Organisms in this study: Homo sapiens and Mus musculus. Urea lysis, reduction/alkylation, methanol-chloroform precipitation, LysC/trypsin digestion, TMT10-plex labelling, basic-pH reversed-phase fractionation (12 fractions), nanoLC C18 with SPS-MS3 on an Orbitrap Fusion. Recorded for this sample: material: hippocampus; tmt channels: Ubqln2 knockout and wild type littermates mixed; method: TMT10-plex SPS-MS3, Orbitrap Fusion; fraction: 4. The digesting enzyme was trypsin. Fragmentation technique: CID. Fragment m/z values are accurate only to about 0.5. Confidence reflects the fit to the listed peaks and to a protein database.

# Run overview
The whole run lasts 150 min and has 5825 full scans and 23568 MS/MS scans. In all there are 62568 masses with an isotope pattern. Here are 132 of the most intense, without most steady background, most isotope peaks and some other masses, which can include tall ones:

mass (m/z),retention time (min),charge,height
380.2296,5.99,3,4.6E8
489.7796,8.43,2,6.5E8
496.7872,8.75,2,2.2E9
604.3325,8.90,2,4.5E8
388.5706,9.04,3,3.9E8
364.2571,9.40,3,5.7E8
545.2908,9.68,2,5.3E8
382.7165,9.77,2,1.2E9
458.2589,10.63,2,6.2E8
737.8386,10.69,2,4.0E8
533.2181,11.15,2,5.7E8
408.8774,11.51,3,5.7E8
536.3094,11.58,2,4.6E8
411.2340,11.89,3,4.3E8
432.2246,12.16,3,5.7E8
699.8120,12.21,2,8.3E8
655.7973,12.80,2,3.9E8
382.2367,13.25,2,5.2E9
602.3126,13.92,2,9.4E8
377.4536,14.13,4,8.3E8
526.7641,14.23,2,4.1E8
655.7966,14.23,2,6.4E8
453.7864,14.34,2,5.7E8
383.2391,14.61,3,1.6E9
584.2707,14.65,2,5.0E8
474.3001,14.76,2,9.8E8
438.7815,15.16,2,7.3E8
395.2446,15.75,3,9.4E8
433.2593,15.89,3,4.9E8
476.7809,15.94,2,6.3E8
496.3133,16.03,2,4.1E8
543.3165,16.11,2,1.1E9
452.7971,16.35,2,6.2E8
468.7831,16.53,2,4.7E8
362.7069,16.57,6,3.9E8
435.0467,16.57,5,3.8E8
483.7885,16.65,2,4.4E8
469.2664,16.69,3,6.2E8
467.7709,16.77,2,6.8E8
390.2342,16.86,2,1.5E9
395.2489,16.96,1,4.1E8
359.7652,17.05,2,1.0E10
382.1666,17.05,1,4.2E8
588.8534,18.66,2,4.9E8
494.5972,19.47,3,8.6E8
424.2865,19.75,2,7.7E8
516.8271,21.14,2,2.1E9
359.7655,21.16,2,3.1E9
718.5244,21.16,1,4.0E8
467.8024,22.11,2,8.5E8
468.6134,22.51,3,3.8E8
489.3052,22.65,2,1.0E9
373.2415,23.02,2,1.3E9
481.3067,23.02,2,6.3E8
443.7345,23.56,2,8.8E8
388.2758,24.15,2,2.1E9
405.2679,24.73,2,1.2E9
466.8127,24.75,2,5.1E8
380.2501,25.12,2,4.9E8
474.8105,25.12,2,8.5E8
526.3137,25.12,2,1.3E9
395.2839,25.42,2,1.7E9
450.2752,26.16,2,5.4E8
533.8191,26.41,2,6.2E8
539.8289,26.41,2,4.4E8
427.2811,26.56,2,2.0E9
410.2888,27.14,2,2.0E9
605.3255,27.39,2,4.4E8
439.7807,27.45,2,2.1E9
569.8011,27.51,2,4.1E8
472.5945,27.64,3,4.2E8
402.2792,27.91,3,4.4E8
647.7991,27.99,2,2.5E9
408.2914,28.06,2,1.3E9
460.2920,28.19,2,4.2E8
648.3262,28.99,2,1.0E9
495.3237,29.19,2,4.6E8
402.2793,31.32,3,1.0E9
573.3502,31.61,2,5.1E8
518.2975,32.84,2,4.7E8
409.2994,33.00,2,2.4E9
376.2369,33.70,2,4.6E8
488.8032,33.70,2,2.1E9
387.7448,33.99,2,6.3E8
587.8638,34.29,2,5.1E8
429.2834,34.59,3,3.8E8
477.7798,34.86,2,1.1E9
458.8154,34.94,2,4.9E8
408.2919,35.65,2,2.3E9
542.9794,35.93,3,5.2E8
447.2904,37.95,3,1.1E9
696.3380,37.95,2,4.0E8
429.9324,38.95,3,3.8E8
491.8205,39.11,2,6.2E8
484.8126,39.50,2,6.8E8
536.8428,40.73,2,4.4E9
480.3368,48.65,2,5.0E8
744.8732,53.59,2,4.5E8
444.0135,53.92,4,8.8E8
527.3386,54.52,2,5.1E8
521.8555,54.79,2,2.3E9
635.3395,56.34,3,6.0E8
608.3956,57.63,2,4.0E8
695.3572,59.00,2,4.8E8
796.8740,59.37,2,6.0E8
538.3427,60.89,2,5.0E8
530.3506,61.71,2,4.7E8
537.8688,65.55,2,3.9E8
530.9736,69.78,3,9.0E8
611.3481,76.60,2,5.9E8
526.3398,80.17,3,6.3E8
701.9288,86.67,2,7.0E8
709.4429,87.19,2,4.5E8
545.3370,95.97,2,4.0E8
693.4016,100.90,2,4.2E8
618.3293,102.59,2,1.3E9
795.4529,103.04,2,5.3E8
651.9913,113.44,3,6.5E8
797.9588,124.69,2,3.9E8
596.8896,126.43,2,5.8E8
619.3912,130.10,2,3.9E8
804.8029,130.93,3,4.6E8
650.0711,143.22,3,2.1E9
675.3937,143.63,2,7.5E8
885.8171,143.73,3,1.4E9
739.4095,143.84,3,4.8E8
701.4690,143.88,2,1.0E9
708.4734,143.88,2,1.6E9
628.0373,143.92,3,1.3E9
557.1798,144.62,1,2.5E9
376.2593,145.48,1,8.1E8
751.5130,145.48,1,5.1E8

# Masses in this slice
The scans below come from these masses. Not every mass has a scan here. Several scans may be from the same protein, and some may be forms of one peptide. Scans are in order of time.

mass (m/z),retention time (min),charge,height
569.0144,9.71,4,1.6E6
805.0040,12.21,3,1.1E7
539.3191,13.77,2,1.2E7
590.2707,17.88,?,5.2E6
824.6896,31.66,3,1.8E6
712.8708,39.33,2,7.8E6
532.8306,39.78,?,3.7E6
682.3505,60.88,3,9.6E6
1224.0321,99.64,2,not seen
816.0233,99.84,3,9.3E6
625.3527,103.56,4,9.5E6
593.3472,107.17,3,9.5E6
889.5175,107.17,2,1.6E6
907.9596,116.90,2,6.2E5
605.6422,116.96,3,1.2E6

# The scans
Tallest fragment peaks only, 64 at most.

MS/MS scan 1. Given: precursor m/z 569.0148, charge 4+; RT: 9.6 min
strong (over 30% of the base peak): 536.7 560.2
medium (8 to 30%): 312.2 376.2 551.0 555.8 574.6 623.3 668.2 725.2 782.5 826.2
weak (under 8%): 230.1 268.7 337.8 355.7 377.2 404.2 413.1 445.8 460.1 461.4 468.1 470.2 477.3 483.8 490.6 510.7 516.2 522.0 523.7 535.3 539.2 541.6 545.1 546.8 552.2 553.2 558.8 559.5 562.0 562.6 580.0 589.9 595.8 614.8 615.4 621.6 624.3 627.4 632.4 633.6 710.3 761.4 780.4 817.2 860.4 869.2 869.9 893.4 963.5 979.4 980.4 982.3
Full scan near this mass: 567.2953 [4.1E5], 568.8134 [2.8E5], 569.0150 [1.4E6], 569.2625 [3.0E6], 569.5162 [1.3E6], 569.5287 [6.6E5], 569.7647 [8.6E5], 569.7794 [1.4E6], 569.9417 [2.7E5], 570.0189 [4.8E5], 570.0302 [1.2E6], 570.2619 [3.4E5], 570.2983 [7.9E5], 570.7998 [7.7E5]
Fragment annotation: 376.2 y1+ +K(tmt); 268.7 y2++ +C(cam); 623.3 y3+ +S; 312.2 y3++; 355.7 y4++ +S; 627.4 y9++; 574.6 b8++; 632.4 b9++ +D; 668.2 b10++ +A; 725.2 b11++ +N; 782.5 b12++ +D; 826.2 b13++ +S; 869.2 b14++ +S; 377.2 y1+ 13C; 624.3 y3+ 13C
What it could be:
1. (tmt)-RDTDSDTQDANDSSC(cam)K(tmt) (very high, 99%)
Protein: Disks large-associated protein 4 (Dlgap4, B1AZP2)

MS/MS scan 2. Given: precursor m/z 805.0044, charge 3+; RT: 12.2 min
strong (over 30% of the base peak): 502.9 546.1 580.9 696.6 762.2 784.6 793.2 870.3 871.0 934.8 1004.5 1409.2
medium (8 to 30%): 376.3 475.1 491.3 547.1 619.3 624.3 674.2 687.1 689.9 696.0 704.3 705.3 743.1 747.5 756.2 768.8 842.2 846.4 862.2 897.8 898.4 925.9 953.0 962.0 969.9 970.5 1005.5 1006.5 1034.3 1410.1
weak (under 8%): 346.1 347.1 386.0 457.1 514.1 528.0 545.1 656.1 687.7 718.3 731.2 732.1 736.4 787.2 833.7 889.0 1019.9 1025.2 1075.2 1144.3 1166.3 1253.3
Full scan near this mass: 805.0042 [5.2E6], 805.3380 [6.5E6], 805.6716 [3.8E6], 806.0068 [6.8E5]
Fragment annotation: 376.3 y1+ +K(tmt); 491.3 y2+ +D; 619.3 y3+ +Q; 747.5 y5+ +GA; 1004.5 y7+ +PC(cam); 502.9 y7++; 624.3 y9++ +SR; 704.3 y10++ +C(cam); 784.6 y11++ +C(cam); 842.2 y12++ +D; 870.3 y13++ +G; 934.8 y14++ +Q; 969.9 y15++ +A; 1034.3 y16++ +Q; 689.9 y16+++; 743.1 y17+++ +C(cam); 762.2 y18+++ +G; 347.1 b3+ +(ac)-SGC(cam); 475.1 b4+ +Q; 546.1 b5+ +A; 674.2 b6+ +Q; 731.2 b7+ +G; 846.4 b8+ +D; 1166.3 b10+ +C(cam)C(cam); 1253.3 b11+ +S; 705.3 b12++ +R; 833.7 b14++ +PC(cam); 862.2 b15++ +G; 897.8 b16++ +A; 962.0 b17++ +Q; 1019.9 b18++ +D; 457.1 b4-H2O+; 656.1 b6-H2O+; 889.0 b16-H2O++; 953.0 b17-H2O++; 580.9 y13+++ or y8++; 925.9 y14-NH3++ or y14-H2O++; 547.1 b5+ 13C; 1005.5 y7+ 13C
What it could be:
1. (ac)-SGC(cam)QAQGDC(cam)C(cam)SRPC(cam)GAQDK(tmt) (very high, 99%)
Protein: Methylthioribulose-1-phosphate dehydratase (Apip, Q9WVQ5)

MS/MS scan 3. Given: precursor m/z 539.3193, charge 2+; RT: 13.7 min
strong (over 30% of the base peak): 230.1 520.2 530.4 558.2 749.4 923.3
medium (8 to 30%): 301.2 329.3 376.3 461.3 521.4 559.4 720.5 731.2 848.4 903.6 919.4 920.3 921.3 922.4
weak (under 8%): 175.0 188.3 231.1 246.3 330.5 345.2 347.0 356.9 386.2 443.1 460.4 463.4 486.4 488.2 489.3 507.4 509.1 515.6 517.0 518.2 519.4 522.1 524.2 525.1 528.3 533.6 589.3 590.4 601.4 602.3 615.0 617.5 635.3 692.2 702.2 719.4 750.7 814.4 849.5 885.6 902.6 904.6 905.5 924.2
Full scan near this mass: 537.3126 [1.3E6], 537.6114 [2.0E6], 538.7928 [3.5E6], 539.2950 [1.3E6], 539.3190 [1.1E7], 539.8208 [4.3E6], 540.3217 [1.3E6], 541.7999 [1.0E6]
Fragment annotation: 376.3 y1+ +K(tmt); 463.4 y2+ +S; 520.2 y3+ +G; 635.3 y4+ +N(deam); 692.2 y5+ +G; 749.4 y6+ +G; 329.3 b1+ +(tmt)-V; 386.2 b2+ +G; 443.1 b3+ +G; 558.2 b4+ +N(deam); 731.2 y6-H2O+; 301.2 a1+; 530.4 p-H2O++; 521.4 y3+ 13C
What it could be:
1. (tmt)-VGGN(deam)GSK(tmt) (very high, 99%)
Protein: Disks large-associated protein 4 (Dlgap4, B1AZP2)

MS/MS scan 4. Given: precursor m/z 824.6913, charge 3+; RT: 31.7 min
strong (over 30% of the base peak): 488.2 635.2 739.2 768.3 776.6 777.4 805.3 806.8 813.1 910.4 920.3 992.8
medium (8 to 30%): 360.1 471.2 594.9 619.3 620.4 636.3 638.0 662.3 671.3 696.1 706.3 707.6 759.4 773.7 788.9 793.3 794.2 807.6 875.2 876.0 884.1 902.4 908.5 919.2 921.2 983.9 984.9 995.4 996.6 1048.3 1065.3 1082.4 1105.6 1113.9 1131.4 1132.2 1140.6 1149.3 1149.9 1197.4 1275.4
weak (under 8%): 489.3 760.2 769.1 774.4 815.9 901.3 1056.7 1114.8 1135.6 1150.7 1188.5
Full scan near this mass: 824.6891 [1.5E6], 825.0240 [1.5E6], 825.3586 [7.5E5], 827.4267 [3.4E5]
Fragment annotation: 360.1 y3+ +NAR; 488.2 y4+ +Q; 635.2 y5+ +F; 706.3 y6+ +A; 793.3 y7+ +S; 908.5 y8+ +D; 995.4 y9+ +S; 1082.4 y10+ +S; 1197.4 y11+ +D; 671.3 y13++ +GS; 776.6 y15++ +PN; 619.3 b4+; 805.3 b6+ +GE; 920.3 b7+ +D; 1131.4 b9+ +PN; 1188.5 b10+ +G; 1275.4 b11+ +S; 739.2 b13++ +DS; 884.1 b16++ +SDS; 919.2 b17++ +A; 992.8 b18++ +F; 1056.7 b19++ +Q; 1113.9 b20++ +N; 1149.3 b21++ +A; 902.4 b7-H2O+; 910.4 b17-H2O++; 983.9 b18-H2O++; 1140.6 b21-H2O++; 489.3 y4+ 13C; 636.3 y5+ 13C; 794.2 y7+ 13C; 921.2 b7+ 13C; 1132.2 b9+ 13C
What it could be:
1. (tmt)-AC(cam)SAGEDPNGSDSSDSAFQNAR (very high, 99%)
Protein: Prickle-like protein 2 (Prickle2, Q80Y24)

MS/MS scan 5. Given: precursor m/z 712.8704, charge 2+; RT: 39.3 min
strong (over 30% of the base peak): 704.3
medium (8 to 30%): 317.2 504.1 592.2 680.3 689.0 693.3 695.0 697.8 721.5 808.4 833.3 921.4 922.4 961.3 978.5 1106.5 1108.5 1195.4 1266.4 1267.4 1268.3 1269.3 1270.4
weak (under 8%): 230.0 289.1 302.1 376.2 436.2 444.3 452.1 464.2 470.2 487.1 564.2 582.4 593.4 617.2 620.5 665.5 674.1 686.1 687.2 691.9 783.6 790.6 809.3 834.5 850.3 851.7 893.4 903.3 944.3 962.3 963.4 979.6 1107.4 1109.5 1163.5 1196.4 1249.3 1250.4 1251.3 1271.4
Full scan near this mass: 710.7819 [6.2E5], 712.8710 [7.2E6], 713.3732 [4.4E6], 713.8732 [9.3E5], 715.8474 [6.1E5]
Fragment annotation: 504.1 y5+; 617.2 y6+ +L; 704.3 y7+ +S; 833.3 y8+ +E; 961.3 y9+ +Q; 1108.5 y10+ +F; 317.2 b1+ +(tmt)-S; 464.2 b2+ +F; 592.2 b3+ +Q; 721.5 b4+ +E; 808.4 b5+ +S; 921.4 b6+ +L; 978.5 b7+ +G; 1106.5 b8+ +Q; 1163.5 b9+ +G; 302.1 y3-NH3+; 487.1 y5-NH3+; 944.3 y9-NH3+; 903.3 b6-H2O+; 289.1 a1+; 436.2 a2+; 564.2 a3+; 693.3 a4+; 893.4 a6+; 593.4 b3+ 13C; 809.3 b5+ 13C; 834.5 y8+ 13C; 922.4 b6+ 13C; 962.3 y9+ 13C; 979.6 b7+ 13C; 1107.4 b8+ 13C; 1109.5 y10+ 13C
What it could be:
1. (tmt)-SFQESLGQGSR (very high, 99%)
Protein: Prickle-like protein 2 (Prickle2, Q80Y24)

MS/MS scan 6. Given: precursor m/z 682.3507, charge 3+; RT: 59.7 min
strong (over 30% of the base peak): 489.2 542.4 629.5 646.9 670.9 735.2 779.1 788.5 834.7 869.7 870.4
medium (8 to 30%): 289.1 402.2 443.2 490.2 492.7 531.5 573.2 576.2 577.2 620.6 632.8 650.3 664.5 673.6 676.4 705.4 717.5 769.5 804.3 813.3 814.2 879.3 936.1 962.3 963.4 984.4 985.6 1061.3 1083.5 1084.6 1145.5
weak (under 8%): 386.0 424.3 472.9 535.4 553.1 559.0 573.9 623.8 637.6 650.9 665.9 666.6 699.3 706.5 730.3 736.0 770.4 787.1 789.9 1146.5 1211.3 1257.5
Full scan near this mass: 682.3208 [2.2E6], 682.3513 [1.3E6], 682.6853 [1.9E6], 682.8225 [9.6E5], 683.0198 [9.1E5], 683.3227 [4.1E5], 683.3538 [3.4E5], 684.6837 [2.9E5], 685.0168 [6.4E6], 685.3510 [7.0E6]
Fragment annotation: 289.1 y2+ +NR; 402.2 y3+ +I; 489.2 y4+ +S; 576.2 y5+ +S; 705.4 y6+ +E; 962.3 y8+ +QE; 531.5 y9++ +V; 1257.5 y11+ +PV; 629.5 y11++; 788.5 b6+; 443.2 b7++ +P; 984.4 b8+ +V; 492.7 b8++; 1083.5 b9+ +V; 542.4 b9++; 670.9 b11++ +QE; 735.2 b12++ +E; 779.1 b13++ +S; 879.3 b15++ +SI; 936.1 b16++ +N; 813.3 b14-H2O++; 869.7 b15-H2O++; 676.4 p-H2O+++; 490.2 y4+ 13C; 577.2 y5+ 13C; 706.5 y6+ 13C; 963.4 y8+ 13C; 985.6 b8+ 13C; 1084.6 b9+ 13C
What it could be:
1. (tmt)-EAEASAPVVQEESSINR (very high, 99%)
Protein: PHD finger protein 24 (Phf24, Q80TL4)

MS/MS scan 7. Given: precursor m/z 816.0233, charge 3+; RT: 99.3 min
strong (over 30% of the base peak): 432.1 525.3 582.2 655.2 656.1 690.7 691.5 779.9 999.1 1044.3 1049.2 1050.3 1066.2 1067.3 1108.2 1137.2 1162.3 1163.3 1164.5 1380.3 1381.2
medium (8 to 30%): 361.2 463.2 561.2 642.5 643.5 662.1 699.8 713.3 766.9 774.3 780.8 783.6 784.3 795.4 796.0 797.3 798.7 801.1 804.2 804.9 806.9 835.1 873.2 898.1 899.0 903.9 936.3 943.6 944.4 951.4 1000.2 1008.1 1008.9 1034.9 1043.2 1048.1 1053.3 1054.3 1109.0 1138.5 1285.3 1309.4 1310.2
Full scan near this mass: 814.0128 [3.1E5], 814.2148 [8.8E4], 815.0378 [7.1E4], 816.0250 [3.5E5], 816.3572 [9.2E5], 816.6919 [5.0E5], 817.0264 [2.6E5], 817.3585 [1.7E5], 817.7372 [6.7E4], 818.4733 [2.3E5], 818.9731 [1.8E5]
Fragment annotation: 361.2 y3+ +EGR; 432.1 y4+ +A; 561.2 y5+ +E; 662.1 y6+ +T; 951.4 y8+ +EC(cam); 1066.2 y9+ +D; 1137.2 y10+ +A; 642.5 y11++ +F; 936.3 b6+; 1049.2 b7+ +I; 1162.3 b8+ +I; 1309.4 b9+ +F; 655.2 b9++; 1380.3 b10+ +A; 690.7 b10++; 943.6 b14++; 1008.1 b15++ +E; 1043.2 b16++ +A; 1108.2 b17++ +E; 999.1 b15-H2O++; 1163.3 b8+ 13C
What it could be:
1. (tmt)-C(cam)AAC(cam)DEIIFADEC(cam)TEAEGR (very high, 99%)
Protein: Prickle-like protein 2 (Prickle2, Q80Y24)

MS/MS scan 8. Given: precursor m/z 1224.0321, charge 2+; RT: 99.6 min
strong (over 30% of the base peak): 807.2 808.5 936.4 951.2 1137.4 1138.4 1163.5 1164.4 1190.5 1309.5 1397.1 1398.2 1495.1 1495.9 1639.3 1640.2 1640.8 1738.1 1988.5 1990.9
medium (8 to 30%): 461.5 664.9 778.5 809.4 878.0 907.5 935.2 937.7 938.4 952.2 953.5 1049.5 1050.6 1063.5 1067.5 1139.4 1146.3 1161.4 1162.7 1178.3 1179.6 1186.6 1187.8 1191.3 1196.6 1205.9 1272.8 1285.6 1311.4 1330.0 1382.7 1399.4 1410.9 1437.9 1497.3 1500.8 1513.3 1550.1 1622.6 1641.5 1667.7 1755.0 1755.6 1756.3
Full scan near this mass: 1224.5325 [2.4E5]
Fragment annotation: 951.2 y8+; 1137.4 y10+ +AD; 878.0 y15++; 807.2 b5+; 936.4 b6+ +E; 1049.5 b7+ +I; 1162.7 b8+ +I; 1309.5 b9+ +F; 1622.6 y14-NH3+; 952.2 y8+ 13C; 1138.4 y10+ 13C
What it could be:
1. (tmt)-C(cam)AAC(cam)DEIIFADEC(cam)TEAEGR selected as M+1 (high, 90%)
Protein: Prickle-like protein 2 (Prickle2, Q80Y24)

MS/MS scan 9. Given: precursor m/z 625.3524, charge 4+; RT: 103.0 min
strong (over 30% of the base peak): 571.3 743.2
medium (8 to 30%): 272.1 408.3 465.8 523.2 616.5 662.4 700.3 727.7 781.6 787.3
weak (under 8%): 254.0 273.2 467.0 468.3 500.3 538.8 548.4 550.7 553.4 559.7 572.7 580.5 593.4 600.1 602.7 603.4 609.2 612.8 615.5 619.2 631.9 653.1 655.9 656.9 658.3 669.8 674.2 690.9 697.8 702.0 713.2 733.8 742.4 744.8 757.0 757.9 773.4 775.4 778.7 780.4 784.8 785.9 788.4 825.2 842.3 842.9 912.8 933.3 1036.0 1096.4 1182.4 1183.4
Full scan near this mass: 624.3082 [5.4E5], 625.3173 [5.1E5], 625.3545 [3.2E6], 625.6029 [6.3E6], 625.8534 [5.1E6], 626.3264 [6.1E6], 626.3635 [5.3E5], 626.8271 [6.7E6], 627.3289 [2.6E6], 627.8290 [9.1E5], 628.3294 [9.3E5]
Fragment annotation: 272.1 y2+ +PR; 787.3 y6+; 727.7 y10++; 784.8 y11++ +D; 842.9 y12++ +D; 408.3 b3++ +(tmt)-K(tmt)LD; 465.8 b4++ +D; 523.2 b5++ +D; 702.0 b6++ +K(tmt); 571.3 b9+++ +PPD; 609.2 b10+++ +I; 662.4 b11+++ +C(cam); 743.2 b13+++ +LE; 700.3 b2+ or b12+++; 788.4 y6+ 13C
What it could be:
1. (tmt)-K(tmt)LDDDK(tmt)PPDIC(cam)LEPR (very high, 99%)
Protein: PHD finger protein 24 (Phf24, Q80TL4)

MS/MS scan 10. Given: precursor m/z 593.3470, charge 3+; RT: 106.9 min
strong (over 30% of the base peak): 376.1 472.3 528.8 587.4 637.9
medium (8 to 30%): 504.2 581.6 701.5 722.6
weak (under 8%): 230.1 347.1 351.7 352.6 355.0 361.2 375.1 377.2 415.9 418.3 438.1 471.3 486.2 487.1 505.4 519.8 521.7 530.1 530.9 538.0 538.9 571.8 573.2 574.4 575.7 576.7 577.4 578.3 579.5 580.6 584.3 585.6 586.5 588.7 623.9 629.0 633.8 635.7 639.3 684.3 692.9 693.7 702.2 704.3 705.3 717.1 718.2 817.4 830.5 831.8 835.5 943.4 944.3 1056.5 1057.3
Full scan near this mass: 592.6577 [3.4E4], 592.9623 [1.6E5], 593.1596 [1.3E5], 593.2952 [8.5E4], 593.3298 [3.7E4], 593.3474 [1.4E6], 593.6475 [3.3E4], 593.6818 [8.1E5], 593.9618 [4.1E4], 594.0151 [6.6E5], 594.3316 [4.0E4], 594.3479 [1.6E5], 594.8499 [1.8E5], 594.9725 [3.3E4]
Fragment annotation: 376.1 y1+ +K(tmt); 504.2 y2+ +Q; 835.5 y5+ +LMS; 418.3 y5++; 830.5 b7+; 415.9 b7++; 943.4 b8+ +L; 472.3 b8++; 1056.5 b9+ +L; 528.8 b9++; 637.9 b11++ +MS; 701.5 b12++ +Q; 573.2 y3-H2O+; 704.3 y4-H2O+; 692.9 b12-H2O++; 722.6 y12-H2O++ or y4+; 587.4 p-H2O+++; 377.2 y1+ 13C; 505.4 y2+ 13C; 944.3 b8+ 13C
What it could be:
1. (tmt)-SAVGSAQLLMSQK(tmt) (very high, 99%)
Protein: Disks large-associated protein 4 (Dlgap4, B1AZP2) (or a close relative)

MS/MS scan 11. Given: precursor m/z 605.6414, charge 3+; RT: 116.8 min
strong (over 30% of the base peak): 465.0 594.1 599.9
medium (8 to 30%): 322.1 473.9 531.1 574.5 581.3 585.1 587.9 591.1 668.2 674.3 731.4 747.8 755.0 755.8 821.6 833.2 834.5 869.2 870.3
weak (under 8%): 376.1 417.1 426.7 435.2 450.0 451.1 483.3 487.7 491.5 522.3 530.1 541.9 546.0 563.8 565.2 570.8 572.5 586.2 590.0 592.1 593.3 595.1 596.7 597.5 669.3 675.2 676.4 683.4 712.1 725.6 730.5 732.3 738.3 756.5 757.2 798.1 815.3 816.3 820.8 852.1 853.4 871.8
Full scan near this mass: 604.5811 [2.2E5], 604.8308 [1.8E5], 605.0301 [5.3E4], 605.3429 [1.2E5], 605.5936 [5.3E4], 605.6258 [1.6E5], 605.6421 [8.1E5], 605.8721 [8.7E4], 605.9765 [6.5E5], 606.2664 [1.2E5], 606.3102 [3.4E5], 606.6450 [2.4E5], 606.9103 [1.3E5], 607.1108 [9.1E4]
Fragment annotation: 322.1 y2+ +FR; 450.0 y3+ +Q; 581.3 y4+ +M; 668.2 y5+ +S; 869.2 y7+ +NS; 833.2 b6+; 473.9 b7++ +L; 531.1 b8++ +N; 574.5 b9++ +S; 747.8 b12++ +SMQ; 465.0 b7-H2O++; 674.3 b11-H2O++; 599.9 p-H2O+++
What it could be:
1. (tmt)-LSNMGTLNSSMQFR (very high, 99%)
Protein: Prickle-like protein 2 (Prickle2, Q80Y24)

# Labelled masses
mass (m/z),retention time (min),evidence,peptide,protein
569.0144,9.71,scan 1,(tmt)-RDTDSDTQDANDSSC(cam)K(tmt),Dlgap4
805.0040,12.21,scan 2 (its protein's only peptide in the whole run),(ac)-SGC(cam)QAQGDC(cam)C(cam)SRPC(cam)GAQDK(tmt),Apip (rests on one peptide)
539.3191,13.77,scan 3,(tmt)-VGGN(deam)GSK(tmt),Dlgap4
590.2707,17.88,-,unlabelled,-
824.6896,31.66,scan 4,(tmt)-AC(cam)SAGEDPNGSDSSDSAFQNAR,Prickle2
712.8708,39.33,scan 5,(tmt)-SFQESLGQGSR,Prickle2
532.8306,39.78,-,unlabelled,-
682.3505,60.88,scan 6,(tmt)-EAEASAPVVQEESSINR,Phf24
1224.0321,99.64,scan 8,(tmt)-C(cam)AAC(cam)DEIIFADEC(cam)TEAEGR selected as M+1,Prickle2
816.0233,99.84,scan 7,(tmt)-C(cam)AAC(cam)DEIIFADEC(cam)TEAEGR,Prickle2
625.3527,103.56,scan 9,(tmt)-K(tmt)LDDDK(tmt)PPDIC(cam)LEPR,Phf24
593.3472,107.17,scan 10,(tmt)-SAVGSAQLLMSQK(tmt),Dlgap4 (or a close relative)
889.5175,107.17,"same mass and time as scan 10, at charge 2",(tmt)-SAVGSAQLLMSQK(tmt),Dlgap4 (or a close relative)
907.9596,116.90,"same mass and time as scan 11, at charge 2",(tmt)-LSNMGTLNSSMQFR,Prickle2
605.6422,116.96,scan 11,(tmt)-LSNMGTLNSSMQFR,Prickle2

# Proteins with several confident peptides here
- Scans 1, 3 and 10: 3 peptides of Disks large-associated protein 4 (Dlgap4, B1AZP2). These scans cover residues 164-170, 712-727 and 844-856 of its 992 residues. 1 of the peptides could also come from a close relative.
- Scans 4, 5, 7, 8 and 11: 4 peptides of Prickle-like protein 2 (Prickle2, Q80Y24). These scans cover residues 195-213, 309-330, 588-601 and 732-742 of its 845 residues.
- Scans 6 and 9: 2 peptides of PHD finger protein 24 (Phf24, Q80TL4). These scans cover residues 60-76 and 110-124 of its 400 residues.